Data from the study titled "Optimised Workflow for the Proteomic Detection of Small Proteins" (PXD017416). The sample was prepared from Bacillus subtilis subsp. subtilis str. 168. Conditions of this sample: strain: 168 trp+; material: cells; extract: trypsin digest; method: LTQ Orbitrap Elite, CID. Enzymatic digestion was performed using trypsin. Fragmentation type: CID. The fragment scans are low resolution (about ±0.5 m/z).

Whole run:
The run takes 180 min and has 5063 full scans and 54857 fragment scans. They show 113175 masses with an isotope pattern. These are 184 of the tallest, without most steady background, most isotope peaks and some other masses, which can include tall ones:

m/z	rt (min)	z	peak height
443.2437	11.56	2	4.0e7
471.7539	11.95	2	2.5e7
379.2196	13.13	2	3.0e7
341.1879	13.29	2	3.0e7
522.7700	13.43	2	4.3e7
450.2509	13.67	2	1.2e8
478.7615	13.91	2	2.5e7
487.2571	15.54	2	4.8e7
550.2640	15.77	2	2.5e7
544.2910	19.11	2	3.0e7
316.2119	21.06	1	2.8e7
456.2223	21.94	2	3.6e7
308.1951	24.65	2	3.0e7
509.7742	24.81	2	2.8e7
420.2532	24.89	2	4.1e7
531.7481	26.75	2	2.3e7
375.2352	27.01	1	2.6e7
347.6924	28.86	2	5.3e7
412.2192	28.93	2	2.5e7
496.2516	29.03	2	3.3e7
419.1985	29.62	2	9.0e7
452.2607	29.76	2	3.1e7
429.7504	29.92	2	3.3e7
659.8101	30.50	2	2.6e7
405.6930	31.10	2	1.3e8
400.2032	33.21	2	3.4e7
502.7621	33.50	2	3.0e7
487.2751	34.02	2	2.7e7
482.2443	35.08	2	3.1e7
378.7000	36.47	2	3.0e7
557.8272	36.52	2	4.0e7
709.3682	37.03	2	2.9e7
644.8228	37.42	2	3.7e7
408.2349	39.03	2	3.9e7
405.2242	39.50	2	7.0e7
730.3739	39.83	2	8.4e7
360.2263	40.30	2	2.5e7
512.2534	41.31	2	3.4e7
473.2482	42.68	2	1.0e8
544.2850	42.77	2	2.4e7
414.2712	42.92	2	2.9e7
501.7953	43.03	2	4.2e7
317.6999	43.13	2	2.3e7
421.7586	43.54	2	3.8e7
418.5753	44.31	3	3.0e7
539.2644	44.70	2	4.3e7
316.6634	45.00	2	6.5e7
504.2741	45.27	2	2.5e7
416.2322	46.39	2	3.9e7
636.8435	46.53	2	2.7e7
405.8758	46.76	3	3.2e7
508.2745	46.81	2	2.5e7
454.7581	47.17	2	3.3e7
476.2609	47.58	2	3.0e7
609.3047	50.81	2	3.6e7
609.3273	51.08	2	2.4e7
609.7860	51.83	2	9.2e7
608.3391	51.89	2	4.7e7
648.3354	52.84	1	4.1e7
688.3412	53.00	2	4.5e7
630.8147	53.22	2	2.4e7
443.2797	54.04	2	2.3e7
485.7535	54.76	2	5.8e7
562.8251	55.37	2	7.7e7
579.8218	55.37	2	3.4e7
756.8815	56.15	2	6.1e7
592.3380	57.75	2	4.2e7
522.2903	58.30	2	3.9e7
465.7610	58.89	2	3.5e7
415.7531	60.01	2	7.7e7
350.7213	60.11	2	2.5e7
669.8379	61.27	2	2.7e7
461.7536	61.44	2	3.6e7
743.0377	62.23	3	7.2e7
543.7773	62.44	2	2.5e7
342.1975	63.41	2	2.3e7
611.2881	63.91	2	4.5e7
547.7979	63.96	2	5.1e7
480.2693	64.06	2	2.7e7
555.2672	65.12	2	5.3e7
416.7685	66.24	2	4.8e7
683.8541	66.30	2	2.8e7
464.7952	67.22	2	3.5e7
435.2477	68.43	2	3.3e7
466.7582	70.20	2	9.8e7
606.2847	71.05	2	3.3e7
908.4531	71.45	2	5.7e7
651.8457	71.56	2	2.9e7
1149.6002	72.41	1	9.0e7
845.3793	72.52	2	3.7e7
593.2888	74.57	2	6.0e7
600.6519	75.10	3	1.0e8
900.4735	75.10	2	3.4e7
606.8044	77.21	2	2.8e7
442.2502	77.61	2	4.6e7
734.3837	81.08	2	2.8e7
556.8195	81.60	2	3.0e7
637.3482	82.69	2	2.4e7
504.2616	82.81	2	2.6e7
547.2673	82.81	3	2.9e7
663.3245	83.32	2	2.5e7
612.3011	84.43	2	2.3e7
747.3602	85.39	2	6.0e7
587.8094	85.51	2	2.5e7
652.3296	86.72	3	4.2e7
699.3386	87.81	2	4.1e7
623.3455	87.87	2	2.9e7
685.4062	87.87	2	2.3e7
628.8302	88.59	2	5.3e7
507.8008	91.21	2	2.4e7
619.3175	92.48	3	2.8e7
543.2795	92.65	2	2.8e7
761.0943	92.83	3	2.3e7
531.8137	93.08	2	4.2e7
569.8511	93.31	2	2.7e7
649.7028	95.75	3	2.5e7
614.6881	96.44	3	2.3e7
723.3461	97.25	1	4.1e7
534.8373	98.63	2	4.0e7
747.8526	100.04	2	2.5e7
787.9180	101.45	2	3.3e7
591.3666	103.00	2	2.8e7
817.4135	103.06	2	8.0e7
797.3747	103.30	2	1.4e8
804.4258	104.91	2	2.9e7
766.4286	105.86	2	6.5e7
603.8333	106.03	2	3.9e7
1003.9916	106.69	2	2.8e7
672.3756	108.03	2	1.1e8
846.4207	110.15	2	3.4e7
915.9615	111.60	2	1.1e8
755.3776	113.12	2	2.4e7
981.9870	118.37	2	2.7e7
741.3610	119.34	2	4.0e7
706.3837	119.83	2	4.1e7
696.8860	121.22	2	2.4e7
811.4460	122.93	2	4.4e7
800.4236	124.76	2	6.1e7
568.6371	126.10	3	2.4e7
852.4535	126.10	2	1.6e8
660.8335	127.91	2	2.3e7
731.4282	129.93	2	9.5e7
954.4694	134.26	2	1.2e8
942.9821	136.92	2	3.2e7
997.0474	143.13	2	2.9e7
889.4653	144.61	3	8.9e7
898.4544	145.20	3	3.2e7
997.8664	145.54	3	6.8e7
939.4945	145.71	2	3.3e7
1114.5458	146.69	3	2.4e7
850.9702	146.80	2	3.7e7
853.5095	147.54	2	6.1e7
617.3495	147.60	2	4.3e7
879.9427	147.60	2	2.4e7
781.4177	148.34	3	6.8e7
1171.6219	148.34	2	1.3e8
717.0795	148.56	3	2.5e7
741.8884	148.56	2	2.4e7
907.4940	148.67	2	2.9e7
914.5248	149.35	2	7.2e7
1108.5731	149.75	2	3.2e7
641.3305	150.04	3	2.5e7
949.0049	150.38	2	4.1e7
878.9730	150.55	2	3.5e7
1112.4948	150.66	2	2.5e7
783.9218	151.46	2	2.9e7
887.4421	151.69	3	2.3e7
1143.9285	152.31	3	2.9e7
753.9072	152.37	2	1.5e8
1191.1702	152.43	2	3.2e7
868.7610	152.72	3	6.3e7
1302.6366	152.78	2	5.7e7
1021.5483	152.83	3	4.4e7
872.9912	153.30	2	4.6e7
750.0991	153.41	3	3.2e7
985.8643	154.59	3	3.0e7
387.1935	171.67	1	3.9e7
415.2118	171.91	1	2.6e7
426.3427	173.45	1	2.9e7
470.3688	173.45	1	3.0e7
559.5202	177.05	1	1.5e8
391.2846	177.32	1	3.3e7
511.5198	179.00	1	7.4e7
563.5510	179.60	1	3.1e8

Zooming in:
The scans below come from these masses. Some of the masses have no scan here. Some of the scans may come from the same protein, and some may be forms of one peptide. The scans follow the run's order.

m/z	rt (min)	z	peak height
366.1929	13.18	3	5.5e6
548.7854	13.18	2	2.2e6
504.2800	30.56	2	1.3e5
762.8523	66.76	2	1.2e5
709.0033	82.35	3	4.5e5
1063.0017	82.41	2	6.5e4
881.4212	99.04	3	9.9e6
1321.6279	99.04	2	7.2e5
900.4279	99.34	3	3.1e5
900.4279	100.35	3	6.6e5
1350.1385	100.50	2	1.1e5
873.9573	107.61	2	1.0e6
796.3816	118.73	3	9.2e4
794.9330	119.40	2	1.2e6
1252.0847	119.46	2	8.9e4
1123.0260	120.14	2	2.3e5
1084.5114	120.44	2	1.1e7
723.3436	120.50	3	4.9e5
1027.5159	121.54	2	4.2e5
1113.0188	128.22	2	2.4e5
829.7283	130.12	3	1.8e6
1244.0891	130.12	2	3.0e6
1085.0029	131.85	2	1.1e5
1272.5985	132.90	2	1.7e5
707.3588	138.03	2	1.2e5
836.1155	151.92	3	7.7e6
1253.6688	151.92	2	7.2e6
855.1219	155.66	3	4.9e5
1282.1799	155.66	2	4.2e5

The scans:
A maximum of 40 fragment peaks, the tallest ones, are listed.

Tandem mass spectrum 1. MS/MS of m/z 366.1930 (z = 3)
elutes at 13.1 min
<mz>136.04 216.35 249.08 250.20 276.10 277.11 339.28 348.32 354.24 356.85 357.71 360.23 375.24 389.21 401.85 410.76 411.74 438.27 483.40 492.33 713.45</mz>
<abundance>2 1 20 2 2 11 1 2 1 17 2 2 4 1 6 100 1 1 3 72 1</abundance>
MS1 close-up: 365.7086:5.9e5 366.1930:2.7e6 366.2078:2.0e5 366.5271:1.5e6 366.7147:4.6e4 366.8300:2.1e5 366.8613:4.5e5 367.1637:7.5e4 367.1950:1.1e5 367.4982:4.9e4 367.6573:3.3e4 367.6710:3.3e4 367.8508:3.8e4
Assigned peaks:
y6++ 375.24
y7++ +A 410.76
y8++ +Y 492.33
b2 +IY 277.11
b5++ +ATT 276.10
y7-H2O++ 401.85
y8-H2O++ 483.40
a2 249.08
imm(Y) 136.04
Peptide: IYATTDKER (confident)
Source protein: Glucose-6-phosphate isomerase (pgi, P80860)

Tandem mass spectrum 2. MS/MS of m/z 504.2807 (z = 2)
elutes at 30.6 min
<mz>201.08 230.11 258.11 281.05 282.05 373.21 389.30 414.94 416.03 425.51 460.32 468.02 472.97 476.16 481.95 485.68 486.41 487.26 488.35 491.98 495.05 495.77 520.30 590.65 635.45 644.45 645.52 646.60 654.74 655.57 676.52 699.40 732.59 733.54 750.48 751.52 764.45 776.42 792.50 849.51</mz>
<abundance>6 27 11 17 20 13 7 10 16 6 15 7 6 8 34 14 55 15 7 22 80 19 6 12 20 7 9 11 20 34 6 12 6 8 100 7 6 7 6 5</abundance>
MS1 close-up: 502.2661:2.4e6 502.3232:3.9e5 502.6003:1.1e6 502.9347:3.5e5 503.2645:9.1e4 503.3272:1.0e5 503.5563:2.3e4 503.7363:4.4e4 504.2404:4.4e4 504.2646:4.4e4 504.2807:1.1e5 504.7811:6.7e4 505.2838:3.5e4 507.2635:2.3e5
Assigned peaks:
y3 +NKK 389.30
y5 +FV 635.45
y6 +D 750.48
y7 +V 849.51
y7++ 425.51
b2 +[Carbamidomethyl]-TV 258.11
b3 +D 373.21
b4 +F 520.30
y6-H2O 732.59
a2 230.11
parent-H2O++ 495.05
y6 M+1 751.52
Peptide: [Carbamidomethyl]-TVDFVNKK (probable)
Source protein: Glucose-6-phosphate isomerase (pgi, P80860)

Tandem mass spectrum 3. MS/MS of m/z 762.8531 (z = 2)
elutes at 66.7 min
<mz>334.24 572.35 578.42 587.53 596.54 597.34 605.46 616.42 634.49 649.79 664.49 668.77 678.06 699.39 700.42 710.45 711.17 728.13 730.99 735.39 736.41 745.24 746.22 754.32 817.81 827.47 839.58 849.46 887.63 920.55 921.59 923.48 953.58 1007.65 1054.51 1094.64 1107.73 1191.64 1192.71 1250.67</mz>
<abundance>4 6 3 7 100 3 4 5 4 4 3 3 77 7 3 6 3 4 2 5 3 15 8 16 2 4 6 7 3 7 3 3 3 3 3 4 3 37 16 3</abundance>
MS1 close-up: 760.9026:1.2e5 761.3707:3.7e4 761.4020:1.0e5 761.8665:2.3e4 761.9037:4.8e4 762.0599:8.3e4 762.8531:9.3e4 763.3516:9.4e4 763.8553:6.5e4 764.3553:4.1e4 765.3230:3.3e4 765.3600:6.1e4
Assigned peaks:
y5 572.35
y6 +Y 735.39
y7 +N 849.46
y8 +A 920.55
y9 +S 1007.65
y10 +S 1094.64
y11 +P 1191.64
y11++ 596.54
y12++ +Y 678.06
b3 +GIY 334.24
b6 +PSS 605.46
b9 +ANY 953.58
y8 M+1 921.59
y11 M+1 1192.71
Peptide: GIYPSSANYSTDLH (confident)
Source protein: Glucose-6-phosphate isomerase (pgi, P80860)

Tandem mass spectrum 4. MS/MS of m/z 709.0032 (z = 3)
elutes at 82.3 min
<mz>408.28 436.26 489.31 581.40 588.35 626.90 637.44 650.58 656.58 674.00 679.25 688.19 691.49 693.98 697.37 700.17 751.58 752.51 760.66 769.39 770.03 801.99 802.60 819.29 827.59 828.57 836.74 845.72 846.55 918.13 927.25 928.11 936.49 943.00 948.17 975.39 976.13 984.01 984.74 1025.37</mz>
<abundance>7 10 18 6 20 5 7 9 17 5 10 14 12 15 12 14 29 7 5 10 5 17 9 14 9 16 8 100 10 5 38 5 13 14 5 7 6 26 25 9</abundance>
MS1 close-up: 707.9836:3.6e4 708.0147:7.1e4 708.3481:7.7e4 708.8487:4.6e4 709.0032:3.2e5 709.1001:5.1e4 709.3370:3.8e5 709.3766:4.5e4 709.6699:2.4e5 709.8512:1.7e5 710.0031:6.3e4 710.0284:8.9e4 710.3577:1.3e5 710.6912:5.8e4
Assigned peaks:
y4 489.31
y5 +V 588.35
y8 +GQY 936.49
y11++ +HSL 637.44
y12++ +L 693.98
y13++ +D 751.58
y14++ +T 801.99
y15++ +S 845.72
y16++ +Y 927.25
y17++ +N 984.01
y17+++ 656.58
b4 436.26
b13++ 688.19
b14++ +Y 769.39
b15++ +V 819.29
b18++ +QEG 976.13
y16-H2O++ 918.13
a4 408.28
Peptide: SANYSTDLHSLGQYVQEGR (confident)
Source protein: Glucose-6-phosphate isomerase (pgi, P80860)

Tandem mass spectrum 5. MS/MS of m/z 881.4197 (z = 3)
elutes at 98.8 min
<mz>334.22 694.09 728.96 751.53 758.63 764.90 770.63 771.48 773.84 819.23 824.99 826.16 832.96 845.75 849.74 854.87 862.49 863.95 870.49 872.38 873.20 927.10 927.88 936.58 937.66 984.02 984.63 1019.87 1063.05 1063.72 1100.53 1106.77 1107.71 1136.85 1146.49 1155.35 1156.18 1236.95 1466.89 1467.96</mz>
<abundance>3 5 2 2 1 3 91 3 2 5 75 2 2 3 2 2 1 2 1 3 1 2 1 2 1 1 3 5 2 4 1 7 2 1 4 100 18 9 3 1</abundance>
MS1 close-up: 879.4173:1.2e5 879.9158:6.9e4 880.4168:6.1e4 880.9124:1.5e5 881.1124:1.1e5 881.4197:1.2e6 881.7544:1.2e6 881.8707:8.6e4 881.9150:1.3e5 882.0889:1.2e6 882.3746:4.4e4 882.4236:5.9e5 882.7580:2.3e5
Compared with scan 3, the neutral mass is about 1117.55 Da heavier. Recurring here: that scan's b3. Shifted by that mass, divided by the ion's charge: scan 3's y11++ to 1155.35 (y21++ here), y12++ to 1236.95 (y22++ here).
Assigned peaks:
y12++ 694.09
y16++ 927.10
y19++ +SAN 1063.05
y20++ +S 1106.77
y21++ +P 1155.35
y21+++ 770.63
y22++ +Y 1236.95
y22+++ 824.99
b3 +GIY 334.22
Peptide: GIYPSSANYSTDLHSLGQYVQEGR (confident)
Source protein: Glucose-6-phosphate isomerase (pgi, P80860)

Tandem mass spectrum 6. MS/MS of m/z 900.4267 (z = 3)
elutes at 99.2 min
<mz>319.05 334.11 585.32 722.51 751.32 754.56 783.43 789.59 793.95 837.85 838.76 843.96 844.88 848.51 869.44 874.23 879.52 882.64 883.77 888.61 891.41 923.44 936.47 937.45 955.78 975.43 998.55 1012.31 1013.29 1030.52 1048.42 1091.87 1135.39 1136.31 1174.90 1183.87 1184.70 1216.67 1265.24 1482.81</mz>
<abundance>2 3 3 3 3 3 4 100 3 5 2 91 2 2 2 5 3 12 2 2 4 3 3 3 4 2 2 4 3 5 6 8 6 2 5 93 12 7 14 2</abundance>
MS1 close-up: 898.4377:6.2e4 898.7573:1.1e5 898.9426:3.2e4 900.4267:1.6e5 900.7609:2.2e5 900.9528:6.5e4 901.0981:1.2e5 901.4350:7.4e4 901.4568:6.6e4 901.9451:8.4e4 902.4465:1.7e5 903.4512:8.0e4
Relative to scan 5, this peptide measures about 57.02 Da heavier. Shared peaks include scan 5's b3. Moved by the same mass, divided by the ion's charge: that scan's y16++ to 955.78, y19++ to 1091.87, y20++ to 1135.39, y21++ to 1183.87, y21+++ to 789.59.
Assigned peaks:
y6 751.32
y7 +Q 879.52
y16++ 955.78
y19++ +SAN 1091.87
y20++ +S 1135.39
y21++ +P 1183.87
y21+++ 789.59
y22++ +Y 1265.24
y22+++ 843.96
b3 +GIY 334.11
b16++ 882.64
Peptide: GIYPSSANYSTDLH[Carbamidomethyl]SLGQYVQEGR (likely)
Source protein: Glucose-6-phosphate isomerase (pgi, P80860), if the peptide is right

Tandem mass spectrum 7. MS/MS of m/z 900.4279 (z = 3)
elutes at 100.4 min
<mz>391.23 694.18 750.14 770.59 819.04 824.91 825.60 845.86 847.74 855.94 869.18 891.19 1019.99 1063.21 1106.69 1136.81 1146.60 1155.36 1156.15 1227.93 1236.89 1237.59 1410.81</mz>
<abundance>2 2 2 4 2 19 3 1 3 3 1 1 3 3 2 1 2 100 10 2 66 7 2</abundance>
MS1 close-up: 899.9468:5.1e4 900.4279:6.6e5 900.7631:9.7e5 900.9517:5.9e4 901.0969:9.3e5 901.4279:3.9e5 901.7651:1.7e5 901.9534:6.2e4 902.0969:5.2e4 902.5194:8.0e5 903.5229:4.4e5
Assigned peaks:
y10 1136.81
y19++ 1063.21
y21++ +PS 1155.36
y21+++ 770.59
y22++ +Y 1236.89
y22+++ 824.91
b3 +[Carbamidomethyl]-GIY 391.23
b8 847.74
Peptide: [Carbamidomethyl]-GIYPSSANYSTDLHSLGQYVQEGR (possible)
Source protein: Glucose-6-phosphate isomerase (pgi, P80860), if the peptide is right

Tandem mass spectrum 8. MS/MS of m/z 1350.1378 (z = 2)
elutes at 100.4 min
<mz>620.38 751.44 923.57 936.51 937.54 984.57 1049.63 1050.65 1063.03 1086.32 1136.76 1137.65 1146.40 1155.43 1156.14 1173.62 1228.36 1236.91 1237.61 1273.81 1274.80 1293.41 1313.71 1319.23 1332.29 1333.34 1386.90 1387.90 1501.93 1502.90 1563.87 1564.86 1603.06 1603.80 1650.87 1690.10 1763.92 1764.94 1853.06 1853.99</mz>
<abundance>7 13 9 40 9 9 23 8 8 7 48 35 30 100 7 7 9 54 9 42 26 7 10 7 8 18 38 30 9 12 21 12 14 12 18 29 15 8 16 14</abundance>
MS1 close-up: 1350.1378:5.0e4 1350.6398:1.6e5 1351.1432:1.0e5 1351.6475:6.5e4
Compared with scan 5, the neutral mass is about 57.02 Da heavier. Shared peaks include that scan's y19++, y21++ and y22++.
Assigned peaks:
y6 751.44
y8 +GQ 936.51
y9 +L 1049.63
y10 +S 1136.76
y11 +H 1273.81
y12 +L 1386.90
y13 +D 1501.93
y14 +T 1603.06
y15 +S 1690.10
y16 +Y 1853.06
y19++ +SAN 1063.03
y21++ +PS 1155.43
y22++ +Y 1236.91
y23++ +I 1293.41
b12 1313.71
b14 +LH 1563.87
b15 +S 1650.87
b16 +L 1763.92
y21-H2O++ 1146.40
y8 M+1 937.54
y9 M+1 1050.65
y10 M+1 1137.65
y11 M+1 1274.80
y12 M+1 1387.90
b14 M+1 1564.86
b16 M+1 1764.94
y16 M+1 1853.99
Peptide: [Carbamidomethyl]-GIYPSSANYSTDLHSLGQYVQEGR (likely)
Source protein: Glucose-6-phosphate isomerase (pgi, P80860), if the peptide is right

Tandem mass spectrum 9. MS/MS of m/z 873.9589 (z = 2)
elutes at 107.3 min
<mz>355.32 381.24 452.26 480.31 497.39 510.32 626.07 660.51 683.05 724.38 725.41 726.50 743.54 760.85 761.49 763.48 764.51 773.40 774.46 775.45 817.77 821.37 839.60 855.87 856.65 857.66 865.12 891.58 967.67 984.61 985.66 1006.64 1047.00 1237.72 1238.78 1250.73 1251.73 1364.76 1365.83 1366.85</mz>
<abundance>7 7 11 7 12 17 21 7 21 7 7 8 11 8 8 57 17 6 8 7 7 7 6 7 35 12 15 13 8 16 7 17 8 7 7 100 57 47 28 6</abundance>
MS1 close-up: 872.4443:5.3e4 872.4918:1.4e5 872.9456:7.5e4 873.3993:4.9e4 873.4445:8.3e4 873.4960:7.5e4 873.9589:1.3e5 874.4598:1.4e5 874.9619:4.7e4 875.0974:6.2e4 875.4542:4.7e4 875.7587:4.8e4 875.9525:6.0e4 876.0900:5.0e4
Assigned peaks:
y3 +AYK 381.24
y4 +E 510.32
y7 +PGV 763.48
y8 +Q 891.58
y9 +D 1006.64
y11 +PF 1250.73
y11++ 626.07
y12 +N 1364.76
y12++ 683.05
y14++ +GV 760.85
y15++ +L 817.77
b5 497.39
b8 +PFD 856.65
b9 +Q 984.61
b12 +PGV 1237.72
b13 +E 1366.85
b5-NH3 480.31
b7-NH3 724.38
b8-NH3 839.60
b9-NH3 967.67
a4 355.32
parent-H2O++ 865.12
y7 M+1 764.51
b8 M+1 857.66
b9 M+1 985.66
y11 M+1 1251.73
y12 M+1 1365.83
Peptide: LLGVNPFDQPGVEAYK (confident)
Source protein: Glucose-6-phosphate isomerase (pgi, P80860)

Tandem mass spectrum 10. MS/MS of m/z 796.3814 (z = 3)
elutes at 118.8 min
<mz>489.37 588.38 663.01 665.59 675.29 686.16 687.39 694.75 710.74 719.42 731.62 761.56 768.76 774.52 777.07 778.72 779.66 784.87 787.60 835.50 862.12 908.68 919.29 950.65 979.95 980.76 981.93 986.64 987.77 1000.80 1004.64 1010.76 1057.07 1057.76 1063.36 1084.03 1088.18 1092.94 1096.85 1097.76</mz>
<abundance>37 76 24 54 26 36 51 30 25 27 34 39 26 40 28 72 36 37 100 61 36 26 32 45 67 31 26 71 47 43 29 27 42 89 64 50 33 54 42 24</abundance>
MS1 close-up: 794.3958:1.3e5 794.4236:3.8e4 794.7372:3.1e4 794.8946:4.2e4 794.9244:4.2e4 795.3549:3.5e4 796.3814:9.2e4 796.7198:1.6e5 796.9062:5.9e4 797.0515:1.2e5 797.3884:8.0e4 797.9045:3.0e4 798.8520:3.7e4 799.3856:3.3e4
Assigned peaks:
y6 665.59
y7 +L 778.72
y8 +G 835.50
y9 +D 950.65
b11++ 663.01
b12++ +L 719.42
b13++ +D 777.07
b15++ +GL 862.12
b16++ +N 919.29
b17++ +Y 1000.80
b18++ +L 1057.07
b19++ +A 1092.94
b12-H2O++ 710.74
y7 M+1 779.66
Peptide: [Carbamidomethyl]-HELTIEEADNDLDGLNYLAGK (unlikely); or H[Carbamidomethyl]ELTIEEADNDLDGLNYLAGK (unlikely); or HELTIEEADND[Carbamidomethyl]LDGLNYLAGK (unlikely)
Positional isomers that this scan does not fully resolve.
Source protein: Glucose-6-phosphate isomerase (pgi, P80860), if the peptide is right

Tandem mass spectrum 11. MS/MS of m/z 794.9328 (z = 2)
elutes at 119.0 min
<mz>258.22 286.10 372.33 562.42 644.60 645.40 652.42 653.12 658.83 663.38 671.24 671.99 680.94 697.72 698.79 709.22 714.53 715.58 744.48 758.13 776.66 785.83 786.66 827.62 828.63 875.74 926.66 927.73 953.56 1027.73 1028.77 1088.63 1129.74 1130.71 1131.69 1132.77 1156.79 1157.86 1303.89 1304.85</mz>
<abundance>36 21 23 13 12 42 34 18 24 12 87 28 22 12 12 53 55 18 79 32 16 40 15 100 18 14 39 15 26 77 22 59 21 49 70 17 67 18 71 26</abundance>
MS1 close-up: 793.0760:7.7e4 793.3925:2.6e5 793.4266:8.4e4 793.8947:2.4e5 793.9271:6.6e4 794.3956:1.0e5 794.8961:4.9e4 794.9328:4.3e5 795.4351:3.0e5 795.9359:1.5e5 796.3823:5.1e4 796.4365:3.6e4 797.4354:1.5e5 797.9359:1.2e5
Assigned peaks:
y3 +KPK 372.33
y6 +NVE 714.53
y7 +L 827.62
y8 +V 926.66
y9 +T 1027.73
y10 +E 1156.79
y11 +F 1303.89
y11++ 652.42
y12++ +L 709.22
b2 +[Carbamidomethyl]-DL 286.10
b4 +FE 562.42
b5 +T 663.38
b9 1088.63
b5-H2O 645.40
b6-H2O 744.48
a2 258.22
parent-H2O++ 785.83
y6 M+1 715.58
y7 M+1 828.63
y8 M+1 927.73
y9 M+1 1028.77
y10 M+1 1157.86
y11 M+1 1304.85
Peptide: [Carbamidomethyl]-DLFETVLNVEKPK (likely); or D[Carbamidomethyl]LFETVLNVEKPK (unlikely)
Positional isomers that this scan does not fully resolve.
Source protein: Glucose-6-phosphate isomerase (pgi, P80860)

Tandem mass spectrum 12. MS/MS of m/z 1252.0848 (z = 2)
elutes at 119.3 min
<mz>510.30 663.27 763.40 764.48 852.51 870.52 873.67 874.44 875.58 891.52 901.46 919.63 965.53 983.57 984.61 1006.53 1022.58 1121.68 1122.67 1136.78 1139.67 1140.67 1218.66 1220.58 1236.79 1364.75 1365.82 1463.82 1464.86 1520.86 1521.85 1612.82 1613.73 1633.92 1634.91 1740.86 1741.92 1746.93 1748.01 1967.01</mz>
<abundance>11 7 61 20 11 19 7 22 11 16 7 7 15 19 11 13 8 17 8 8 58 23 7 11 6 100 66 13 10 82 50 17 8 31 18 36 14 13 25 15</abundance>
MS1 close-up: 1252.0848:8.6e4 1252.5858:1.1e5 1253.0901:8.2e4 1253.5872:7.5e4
Against scan 9, this peptide measures about 756.25 Da heavier. Shared peaks include that scan's y4, y7, y8, y9 and y12. Shifted by that mass: scan 9's b8 to 1612.82 (b15 here), b9 to 1740.86 (b16 here).
Assigned peaks:
y4 510.30
y7 +PGV 763.40
y8 +Q 891.52
y9 +D 1006.53
y12 +NPF 1364.75
y13 +V 1463.82
y14 +G 1520.86
y15 +L 1633.92
y16 +L 1746.93
y18 +GY 1967.01
y21++ +AM[Oxidation]S 1136.78
b8 870.52
b9 +L 983.57
b11 +GV 1139.67
b15 1612.82
b16 +Q 1740.86
y8-H2O 873.67
b8-H2O 852.51
b9-H2O 965.53
b10-H2O 1022.58
b11-H2O 1121.68
b12-NH3 1236.79
y8-NH3 or y16++ 874.44
y7 M+1 764.48
b9 M+1 984.61
b11-H2O M+1 1122.67
b11 M+1 1140.67
y12 M+1 1365.82
y13 M+1 1464.86
y14 M+1 1521.85
b15 M+1 1613.73
y15 M+1 1634.91
b16 M+1 1741.92
Peptide: AC[Carbamidomethyl]AM[Oxidation]SGYLLGVNPFDQPGVEAYK (confident)
Source protein: Glucose-6-phosphate isomerase (pgi, P80860)

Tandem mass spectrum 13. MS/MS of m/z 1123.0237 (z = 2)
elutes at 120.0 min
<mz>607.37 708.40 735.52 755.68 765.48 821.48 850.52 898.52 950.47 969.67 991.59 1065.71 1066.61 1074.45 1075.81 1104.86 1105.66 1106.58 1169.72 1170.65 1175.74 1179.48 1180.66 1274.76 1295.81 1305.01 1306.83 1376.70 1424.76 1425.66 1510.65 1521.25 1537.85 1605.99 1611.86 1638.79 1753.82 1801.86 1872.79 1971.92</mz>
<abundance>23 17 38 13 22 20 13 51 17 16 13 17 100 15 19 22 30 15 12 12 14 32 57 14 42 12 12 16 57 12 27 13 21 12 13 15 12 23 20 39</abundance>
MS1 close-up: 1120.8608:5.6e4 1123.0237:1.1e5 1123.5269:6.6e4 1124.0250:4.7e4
Assigned peaks:
y5 607.37
y6 +Q 735.52
y7 +Y 898.52
y8 +A 969.67
y9 +P 1066.61
y10 +N 1180.66
y11 +D 1295.81
y12 +E 1424.76
y13 +L 1537.85
y15 +SE 1753.82
b6 708.40
b7 +L 821.48
b8 +E 950.47
b10 +DN 1179.48
b13 +PAY 1510.65
b14 +Q 1638.79
b15 +Y 1801.86
b16 +A 1872.79
b17 +V 1971.92
y12 M+1 1425.66
Peptide: [Carbamidomethyl]-DFATSELEDNPAYQYAVVR (likely)
Source protein: Glucose-6-phosphate isomerase (pgi, P80860), if the peptide is right

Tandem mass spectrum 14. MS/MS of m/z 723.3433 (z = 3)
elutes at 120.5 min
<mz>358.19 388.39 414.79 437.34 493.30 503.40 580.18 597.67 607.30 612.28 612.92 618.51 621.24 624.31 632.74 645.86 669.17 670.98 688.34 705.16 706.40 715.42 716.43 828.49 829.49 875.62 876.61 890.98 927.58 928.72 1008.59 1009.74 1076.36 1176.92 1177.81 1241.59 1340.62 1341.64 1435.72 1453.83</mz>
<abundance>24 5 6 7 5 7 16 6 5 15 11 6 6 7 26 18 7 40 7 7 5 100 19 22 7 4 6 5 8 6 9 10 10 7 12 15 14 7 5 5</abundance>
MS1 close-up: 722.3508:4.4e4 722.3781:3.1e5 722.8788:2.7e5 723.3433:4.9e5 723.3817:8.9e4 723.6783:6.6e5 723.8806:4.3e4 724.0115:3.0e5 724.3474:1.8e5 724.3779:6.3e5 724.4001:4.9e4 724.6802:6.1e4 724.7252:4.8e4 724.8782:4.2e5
Assigned peaks:
y4 388.39
y5 +D 503.40
y7 +PD 715.42
y7++ 358.19
y8 +I 828.49
y8++ 414.79
y9 +V 927.58
y12++ +ESF 645.86
b11 1241.59
b11++ 621.24
b12 +V 1340.62
b12++ 670.98
b13 +I 1453.83
b16++ +PDD 890.98
b11-H2O++ 612.28
b13-H2O 1435.72
y7 M+1 716.43
y8 M+1 829.49
b12 M+1 1341.64
Peptide: TLSNEEGFESFVIPDDVGGR (probable)
Source protein: Glucose-6-phosphate isomerase (pgi, P80860)

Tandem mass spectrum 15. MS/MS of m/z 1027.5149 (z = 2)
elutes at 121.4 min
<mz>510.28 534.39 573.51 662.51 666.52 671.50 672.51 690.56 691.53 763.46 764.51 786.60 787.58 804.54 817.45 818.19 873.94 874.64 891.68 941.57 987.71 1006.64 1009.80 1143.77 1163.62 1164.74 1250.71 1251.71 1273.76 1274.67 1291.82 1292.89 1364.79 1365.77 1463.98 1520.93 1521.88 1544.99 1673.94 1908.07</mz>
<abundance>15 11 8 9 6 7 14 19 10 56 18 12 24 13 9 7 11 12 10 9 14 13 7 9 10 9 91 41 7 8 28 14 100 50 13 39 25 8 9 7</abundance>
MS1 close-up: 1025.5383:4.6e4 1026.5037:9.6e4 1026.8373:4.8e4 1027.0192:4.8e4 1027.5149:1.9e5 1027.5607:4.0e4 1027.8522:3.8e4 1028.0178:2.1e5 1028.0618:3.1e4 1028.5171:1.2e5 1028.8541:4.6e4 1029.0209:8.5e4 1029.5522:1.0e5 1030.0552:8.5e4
Compared with scan 9, the neutral mass is about 307.11 Da heavier. Shared peaks include that scan's y4, y7, y8, y9, y11, y12 and y15++. Moved by the same mass: scan 9's b5 to 804.54 (b8 here), b8 to 1163.62 (b11 here), b9 to 1291.82 (b12 here), b12 to 1544.99 (b15 here), b13 to 1673.94 (b16 here).
Assigned peaks:
y4 510.28
y6 +GV 666.52
y7 +P 763.46
y8 +Q 891.68
y9 +D 1006.64
y11 +PF 1250.71
y12 +N 1364.79
y13 +V 1463.98
y14 +G 1520.93
y15++ +L 817.45
y16++ +L 873.94
b5 534.39
b7 +GV 690.56
b8 +N 804.54
b11 +PFD 1163.62
b12 +Q 1291.82
b15 +PGV 1544.99
b16 +E 1673.94
b18 +AY 1908.07
b6-H2O 573.51
b7-H2O 672.51
b8-H2O 786.60
b8-NH3 787.58
b12-H2O 1273.76
b12-NH3 1274.67
a7 662.51
b7 M+1 691.53
y7 M+1 764.51
b11 M+1 1164.74
y11 M+1 1251.71
b12 M+1 1292.89
y12 M+1 1365.77
y14 M+1 1521.88
Peptide: SGYLLGVNPFDQPGVEAYK (confident)
Source protein: Glucose-6-phosphate isomerase (pgi, P80860)

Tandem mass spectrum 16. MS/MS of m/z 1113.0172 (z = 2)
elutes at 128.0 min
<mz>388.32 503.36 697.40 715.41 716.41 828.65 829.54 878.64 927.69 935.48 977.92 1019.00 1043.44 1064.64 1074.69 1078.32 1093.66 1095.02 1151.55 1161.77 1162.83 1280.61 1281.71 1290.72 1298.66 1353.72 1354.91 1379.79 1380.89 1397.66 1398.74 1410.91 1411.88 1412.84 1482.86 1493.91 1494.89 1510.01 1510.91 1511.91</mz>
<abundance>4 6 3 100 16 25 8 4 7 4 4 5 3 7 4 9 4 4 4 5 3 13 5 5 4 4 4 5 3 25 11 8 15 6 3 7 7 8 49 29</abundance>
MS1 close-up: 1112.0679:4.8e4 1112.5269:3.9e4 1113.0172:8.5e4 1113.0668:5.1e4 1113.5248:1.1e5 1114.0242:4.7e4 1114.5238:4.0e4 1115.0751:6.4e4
Against scan 14, the neutral mass is about 57.01 Da heavier. Recurring here: scan 14's y4, y5, y7, y8 and y9. Shifted by that mass: that scan's b11 to 1298.66, b12 to 1397.66, b13 to 1510.91.
Assigned peaks:
y4 388.32
y5 +D 503.36
y7 +PD 715.41
y8 +I 828.65
y9 +V 927.69
y10 +F 1074.69
y11 +S 1161.77
y12 +E 1290.72
y14 +GF 1494.89
b8 935.48
b9 +E 1064.64
b10 +S 1151.55
b11 +F 1298.66
b12 +V 1397.66
b13 +I 1510.91
y7-H2O 697.40
b11-H2O 1280.61
b12-H2O 1379.79
b13-NH3 1493.91
a13 1482.86
y7 M+1 716.41
y8 M+1 829.54
y11 M+1 1162.83
b12 M+1 1398.74
b13 M+1 1511.91
Peptide: [Carbamidomethyl]-TLSNEEGFESFVIPDDVGGR (likely)
Source protein: Glucose-6-phosphate isomerase (pgi, P80860), if the peptide is right

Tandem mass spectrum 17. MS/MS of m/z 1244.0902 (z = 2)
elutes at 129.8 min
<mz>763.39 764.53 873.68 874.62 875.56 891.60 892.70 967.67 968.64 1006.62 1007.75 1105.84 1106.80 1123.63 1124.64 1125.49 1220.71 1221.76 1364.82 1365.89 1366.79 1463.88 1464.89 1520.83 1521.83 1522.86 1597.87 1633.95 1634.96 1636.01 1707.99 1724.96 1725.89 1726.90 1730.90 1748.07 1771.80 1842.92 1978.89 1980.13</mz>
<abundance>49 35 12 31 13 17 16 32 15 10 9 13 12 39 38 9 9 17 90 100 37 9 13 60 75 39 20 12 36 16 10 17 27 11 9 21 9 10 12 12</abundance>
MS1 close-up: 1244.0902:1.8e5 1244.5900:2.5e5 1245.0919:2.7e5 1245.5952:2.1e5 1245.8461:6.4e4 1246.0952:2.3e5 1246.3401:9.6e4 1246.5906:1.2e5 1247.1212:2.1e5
Compared with scan 12, this peptide measures about 15.99 Da lighter. The peaks in common include scan 12's y7, y8, y12, y13, y14 and y15. Shifted by that mass: that scan's b9 to 967.67, b11 to 1123.63, b16 to 1724.96.
Assigned peaks:
y7 763.39
y8 +Q 891.60
y12 1364.82
y13 +V 1463.88
y14 +G 1520.83
y15 +L 1633.95
b9 967.67
b11 +GV 1123.63
b16 1724.96
b11-H2O 1105.84
b12-NH3 1220.71
b14-NH3 1464.89
b16-NH3 1707.99
y9 or b10-H2O 1006.62
b9 M+1 968.64
Peptide: AC[Carbamidomethyl]AMSGYLLGVNPFDQPGVEAYK (probable)
Source protein: Glucose-6-phosphate isomerase (pgi, P80860)

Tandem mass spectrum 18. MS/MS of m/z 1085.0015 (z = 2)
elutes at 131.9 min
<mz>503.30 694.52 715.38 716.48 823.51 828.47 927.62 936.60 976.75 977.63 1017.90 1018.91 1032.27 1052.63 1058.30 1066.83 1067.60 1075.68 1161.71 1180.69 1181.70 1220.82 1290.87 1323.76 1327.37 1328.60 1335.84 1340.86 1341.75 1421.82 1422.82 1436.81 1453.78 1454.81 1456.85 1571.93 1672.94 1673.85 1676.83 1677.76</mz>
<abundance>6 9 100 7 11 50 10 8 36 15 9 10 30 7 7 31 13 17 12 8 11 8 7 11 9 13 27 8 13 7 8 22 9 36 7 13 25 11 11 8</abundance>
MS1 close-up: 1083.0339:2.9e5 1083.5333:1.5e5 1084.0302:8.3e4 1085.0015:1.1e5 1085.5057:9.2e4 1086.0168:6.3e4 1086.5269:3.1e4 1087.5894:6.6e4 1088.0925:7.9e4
Relative to scan 14, the neutral mass is about 0.98 Da heavier. The peaks in common include scan 14's y5, y8 and y9.
Assigned peaks:
y5 503.30
y8 +IPD 828.47
y9 +V 927.62
y11 +SF 1161.71
y12 +E 1290.87
b12 1341.75
b13 +I 1454.81
b12-H2O 1323.76
b13-H2O 1436.81
y7 or b7-NH3 715.38
Peptide: TLSN[Deamidated]EEGFESFVIPDDVGGR (likely)
Source protein: Glucose-6-phosphate isomerase (pgi, P80860), if the peptide is right

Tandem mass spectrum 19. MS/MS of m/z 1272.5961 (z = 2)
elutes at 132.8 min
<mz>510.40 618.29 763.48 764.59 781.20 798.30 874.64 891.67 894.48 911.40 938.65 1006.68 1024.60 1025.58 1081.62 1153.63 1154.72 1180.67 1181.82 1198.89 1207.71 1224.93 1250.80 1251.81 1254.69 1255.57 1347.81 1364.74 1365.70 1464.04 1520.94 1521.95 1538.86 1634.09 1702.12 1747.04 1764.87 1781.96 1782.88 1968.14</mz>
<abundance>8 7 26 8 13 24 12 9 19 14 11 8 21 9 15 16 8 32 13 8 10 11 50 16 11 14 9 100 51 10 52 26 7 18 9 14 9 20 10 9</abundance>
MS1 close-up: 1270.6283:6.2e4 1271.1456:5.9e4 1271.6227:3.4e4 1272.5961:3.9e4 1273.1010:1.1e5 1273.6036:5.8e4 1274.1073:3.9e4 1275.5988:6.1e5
Compared with scan 17, this peptide measures about 57.01 Da heavier. The peaks in common include scan 17's y7, y8, y12, y13, y14 and y15. Shifted by that mass: scan 17's b9 to 1024.60, b11 to 1180.67, b16 to 1781.96.
Assigned peaks:
y4 510.40
y7 +PGV 763.48
y8 +Q 891.67
y9 +D 1006.68
y10 +F 1153.63
y11 +P 1250.80
y12 +N 1364.74
y13 +V 1464.04
y14 +G 1520.94
y15 +L 1634.09
y16 +L 1747.04
b7 798.30
b8 +L 911.40
b9 +L 1024.60
b10 +G 1081.62
b11 +V 1180.67
b14 +NPF 1538.86
b16 +DQ 1781.96
y12-NH3 1347.81
b6-NH3 618.29
b8-NH3 894.48
b16-NH3 1764.87
y7 M+1 764.59
b9 M+1 1025.58
y10 M+1 1154.72
b11 M+1 1181.82
y11 M+1 1251.81
y12 M+1 1365.70
y14 M+1 1521.95
b16 M+1 1782.88
Peptide: [Carbamidomethyl]-AC[Carbamidomethyl]AMSGYLLGVNPFDQPGVEAYK (possible); or AC[Carbamidomethyl]AM[Carbamidomethyl]SGYLLGVNPFDQPGVEAYK (unlikely)
Positional isomers that this scan does not fully resolve.
Source protein: Glucose-6-phosphate isomerase (pgi, P80860), if the peptide is right

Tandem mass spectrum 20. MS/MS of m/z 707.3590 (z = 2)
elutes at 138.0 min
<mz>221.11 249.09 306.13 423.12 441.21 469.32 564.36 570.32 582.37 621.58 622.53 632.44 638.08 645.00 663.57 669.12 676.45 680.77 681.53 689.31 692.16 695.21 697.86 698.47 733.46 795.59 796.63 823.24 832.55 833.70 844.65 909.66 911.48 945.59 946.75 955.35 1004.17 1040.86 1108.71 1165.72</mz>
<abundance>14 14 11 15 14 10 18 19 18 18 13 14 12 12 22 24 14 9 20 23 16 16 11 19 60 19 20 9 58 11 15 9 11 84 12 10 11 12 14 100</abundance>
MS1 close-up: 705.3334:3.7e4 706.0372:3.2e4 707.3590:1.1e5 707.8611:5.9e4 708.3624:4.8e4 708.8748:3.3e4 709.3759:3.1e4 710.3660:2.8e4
Assigned peaks:
y4 570.32
y5 +Y 733.46
y6 +V 832.55
y7 +L 945.59
y8 +Y 1108.71
y9 +G 1165.72
b2 +TF 249.09
b3 +G 306.13
b4 +Y 469.32
b5 +L 582.37
b6 +V 681.53
b7 +Y 844.65
b5-H2O 564.36
a2 221.11
a4 441.21
parent-H2O++ 698.47
y6 M+1 833.70
y7 M+1 946.75
Peptide: TFGYLVYFFEK (confident)
Source protein: Glucose-6-phosphate isomerase (pgi, P80860)

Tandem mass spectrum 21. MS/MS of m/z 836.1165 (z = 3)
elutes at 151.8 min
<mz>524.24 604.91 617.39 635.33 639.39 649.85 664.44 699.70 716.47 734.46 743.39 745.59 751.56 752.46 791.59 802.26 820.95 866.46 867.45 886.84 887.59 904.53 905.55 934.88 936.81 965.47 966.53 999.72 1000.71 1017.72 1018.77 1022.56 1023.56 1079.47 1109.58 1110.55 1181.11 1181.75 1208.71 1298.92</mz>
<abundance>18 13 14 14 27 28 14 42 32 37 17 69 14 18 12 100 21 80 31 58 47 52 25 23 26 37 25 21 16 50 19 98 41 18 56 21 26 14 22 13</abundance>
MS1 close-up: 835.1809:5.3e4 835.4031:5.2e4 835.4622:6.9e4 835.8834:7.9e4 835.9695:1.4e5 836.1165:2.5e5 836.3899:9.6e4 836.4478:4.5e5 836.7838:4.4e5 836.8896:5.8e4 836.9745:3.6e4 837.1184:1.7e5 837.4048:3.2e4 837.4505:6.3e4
Assigned peaks:
y4 524.24
y5 +D 639.39
y6 +I 752.46
y7 +N 866.46
y8 +V 965.47
y9 +G 1022.56
y10 +S 1109.58
y11 +V 1208.71
y11++ 604.91
y14++ +PIA 745.59
y15++ +L 802.26
y17++ +GL 886.84
y18++ +V 936.81
y21++ +LTA 1079.47
b6 635.33
b7 +V 734.46
b8 +G 791.59
b9 +L 904.53
b10 +L 1017.72
b13 +PIA 1298.92
b13++ 649.85
b14++ +V 699.70
b15++ +S 743.39
b17++ +GV 820.95
b19++ +NI 934.88
b23++ 1181.11
b6-H2O 617.39
b7-H2O 716.47
b10-H2O 999.72
y7 M+1 867.45
b9 M+1 905.55
y8 M+1 966.53
b10-H2O M+1 1000.71
b10 M+1 1018.77
y9 M+1 1023.56
y10 M+1 1110.55
Peptide: YSVLTAVGLLPIAVSGVNIDDMMK (confident)
Source protein: Glucose-6-phosphate isomerase (pgi, P80860)

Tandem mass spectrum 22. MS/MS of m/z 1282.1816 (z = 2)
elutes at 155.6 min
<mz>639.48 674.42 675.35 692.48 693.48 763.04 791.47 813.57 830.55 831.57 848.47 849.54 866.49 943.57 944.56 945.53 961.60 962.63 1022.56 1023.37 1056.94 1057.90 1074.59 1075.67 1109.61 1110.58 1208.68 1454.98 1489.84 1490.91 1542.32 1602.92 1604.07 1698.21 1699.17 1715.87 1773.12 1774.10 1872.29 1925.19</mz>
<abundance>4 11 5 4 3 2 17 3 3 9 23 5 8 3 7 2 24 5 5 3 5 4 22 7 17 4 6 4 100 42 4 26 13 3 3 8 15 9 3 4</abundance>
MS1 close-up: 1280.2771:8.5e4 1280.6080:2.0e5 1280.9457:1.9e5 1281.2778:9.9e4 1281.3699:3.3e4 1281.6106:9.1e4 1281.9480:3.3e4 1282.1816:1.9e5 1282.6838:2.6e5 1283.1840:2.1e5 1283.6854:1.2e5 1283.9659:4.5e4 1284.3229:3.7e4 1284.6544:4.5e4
Assigned peaks:
y5 639.48
y7 +NI 866.49
y9 +GV 1022.56
y10 +S 1109.61
y11 +V 1208.68
y14 +PIA 1489.84
y15 +L 1602.92
y16 +L 1715.87
y17 +G 1773.12
b6 692.48
b7 +V 791.47
b9 +GL 961.60
b10 +L 1074.59
b14 1454.98
b17 +SGV 1698.21
b6-H2O 674.42
b8-H2O 830.55
b8-NH3 831.57
b9-H2O 943.57
b9-NH3 944.56
b8 or y7-H2O 848.47
b6-H2O M+1 675.35
b9-NH3 M+1 945.53
b9 M+1 962.63
y9 M+1 1023.37
b10 M+1 1075.67
y10 M+1 1110.58
y14 M+1 1490.91
y15 M+1 1604.07
b17 M+1 1699.17
y17 M+1 1774.10
Peptide: [Carbamidomethyl]-YSVLTAVGLLPIAVSGVNIDDMMK (unlikely)
Source protein: Glucose-6-phosphate isomerase (pgi, P80860), if the peptide is right

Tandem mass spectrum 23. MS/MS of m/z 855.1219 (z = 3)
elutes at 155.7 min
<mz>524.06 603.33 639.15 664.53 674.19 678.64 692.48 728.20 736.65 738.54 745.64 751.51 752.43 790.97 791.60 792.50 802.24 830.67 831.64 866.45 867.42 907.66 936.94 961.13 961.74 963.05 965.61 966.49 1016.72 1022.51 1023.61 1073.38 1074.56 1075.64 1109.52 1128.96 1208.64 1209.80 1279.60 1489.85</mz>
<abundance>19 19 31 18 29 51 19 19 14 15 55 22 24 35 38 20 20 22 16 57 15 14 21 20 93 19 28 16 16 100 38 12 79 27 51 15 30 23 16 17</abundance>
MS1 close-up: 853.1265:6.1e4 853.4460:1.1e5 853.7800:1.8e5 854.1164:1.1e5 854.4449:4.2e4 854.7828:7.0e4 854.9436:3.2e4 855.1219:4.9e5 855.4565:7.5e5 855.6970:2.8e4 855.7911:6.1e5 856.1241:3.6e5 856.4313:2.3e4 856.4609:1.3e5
Compared with scan 21, the neutral mass is about 57.02 Da heavier. Recurring here: scan 21's y7, y8, y9, y10, y11, y14++, y15++ and y18++. Moved by the same mass, divided by the ion's charge: scan 21's b6 to 692.48, b7 to 791.60, b9 to 961.74, b10 to 1074.56, b13++ to 678.64.
Assigned peaks:
y4 524.06
y5 +D 639.15
y6 +I 752.43
y7 +N 866.45
y8 +V 965.61
y9 +G 1022.51
y10 +S 1109.52
y11 +V 1208.64
y12 +A 1279.60
y14 +PI 1489.85
y14++ 745.64
y15++ +L 802.24
y18++ +VGL 936.94
y22++ 1128.96
b6 692.48
b7 +V 791.60
b9 +GL 961.74
b10 +L 1074.56
b13++ +PIA 678.64
b14++ +V 728.20
y14-H2O++ 736.65
b5-H2O 603.33
b16-H2O++ 790.97
a6 664.53
b19++ or y19-H2O++ 963.05
b7 M+1 792.50
y7 M+1 867.42
y8 M+1 966.49
y9 M+1 1023.61
b10 M+1 1075.64
y11 M+1 1209.80
Peptide: [Carbamidomethyl]-YSVLTAVGLLPIAVSGVNIDDMMK (possible)
Source protein: Glucose-6-phosphate isomerase (pgi, P80860), if the peptide is right

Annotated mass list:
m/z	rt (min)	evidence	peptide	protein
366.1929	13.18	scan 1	IYATTDKER	pgi
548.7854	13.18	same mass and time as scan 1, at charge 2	IYATTDKER	pgi
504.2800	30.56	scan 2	[Carbamidomethyl]-TVDFVNKK	pgi
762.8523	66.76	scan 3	GIYPSSANYSTDLH	pgi
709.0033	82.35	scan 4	SANYSTDLHSLGQYVQEGR	pgi
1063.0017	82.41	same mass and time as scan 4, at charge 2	SANYSTDLHSLGQYVQEGR	pgi
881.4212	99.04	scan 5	GIYPSSANYSTDLHSLGQYVQEGR	pgi
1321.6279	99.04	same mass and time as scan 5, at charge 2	GIYPSSANYSTDLHSLGQYVQEGR	pgi
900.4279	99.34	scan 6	GIYPSSANYSTDLH[Carbamidomethyl]SLGQYVQEGR (uncertain)	pgi, if the peptide is right
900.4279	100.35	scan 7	[Carbamidomethyl]-GIYPSSANYSTDLHSLGQYVQEGR (only a guess)	pgi, if the peptide is right
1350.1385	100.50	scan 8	[Carbamidomethyl]-GIYPSSANYSTDLHSLGQYVQEGR (uncertain)	pgi, if the peptide is right
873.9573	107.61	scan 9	LLGVNPFDQPGVEAYK	pgi
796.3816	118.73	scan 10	[Carbamidomethyl]-HELTIEEADNDLDGLNYLAGK (only a guess)	pgi, if the peptide is right
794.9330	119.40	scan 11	[Carbamidomethyl]-DLFETVLNVEKPK (site uncertain)	pgi
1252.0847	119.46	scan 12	AC[Carbamidomethyl]AM[Oxidation]SGYLLGVNPFDQPGVEAYK	pgi
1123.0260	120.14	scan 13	[Carbamidomethyl]-DFATSELEDNPAYQYAVVR (uncertain)	pgi, if the peptide is right
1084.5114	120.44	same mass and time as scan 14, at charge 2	TLSNEEGFESFVIPDDVGGR	pgi
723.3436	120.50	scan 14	TLSNEEGFESFVIPDDVGGR	pgi
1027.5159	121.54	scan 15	SGYLLGVNPFDQPGVEAYK	pgi
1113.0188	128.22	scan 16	[Carbamidomethyl]-TLSNEEGFESFVIPDDVGGR (uncertain)	pgi, if the peptide is right
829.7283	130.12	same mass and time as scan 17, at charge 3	AC[Carbamidomethyl]AMSGYLLGVNPFDQPGVEAYK	pgi
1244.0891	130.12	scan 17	AC[Carbamidomethyl]AMSGYLLGVNPFDQPGVEAYK	pgi
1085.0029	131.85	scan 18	TLSN[Deamidated]EEGFESFVIPDDVGGR (uncertain)	pgi, if the peptide is right
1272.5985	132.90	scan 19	[Carbamidomethyl]-AC[Carbamidomethyl]AMSGYLLGVNPFDQPGVEAYK (uncertain)	pgi, if the peptide is right
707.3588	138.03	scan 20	TFGYLVYFFEK	pgi
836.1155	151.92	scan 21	YSVLTAVGLLPIAVSGVNIDDMMK	pgi
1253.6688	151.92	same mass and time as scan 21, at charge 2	YSVLTAVGLLPIAVSGVNIDDMMK	pgi
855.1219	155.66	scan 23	[Carbamidomethyl]-YSVLTAVGLLPIAVSGVNIDDMMK (uncertain)	pgi, if the peptide is right
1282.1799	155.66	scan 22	[Carbamidomethyl]-YSVLTAVGLLPIAVSGVNIDDMMK (only a guess)	pgi, if the peptide is right

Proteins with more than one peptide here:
- Scans 1, 2, 3, 4, 5, 9, 11, 12, 14, 15, 17, 20 and 21: 12 peptides of Glucose-6-phosphate isomerase (pgi, P80860). These scans cover residues 175-183, 188-231, 298-321, 323-335, 357-364 and 392-425 of its 450 residues. Scans 6, 7, 8, 10, 13, 16, 18, 19, 22 and 23 may belong here too.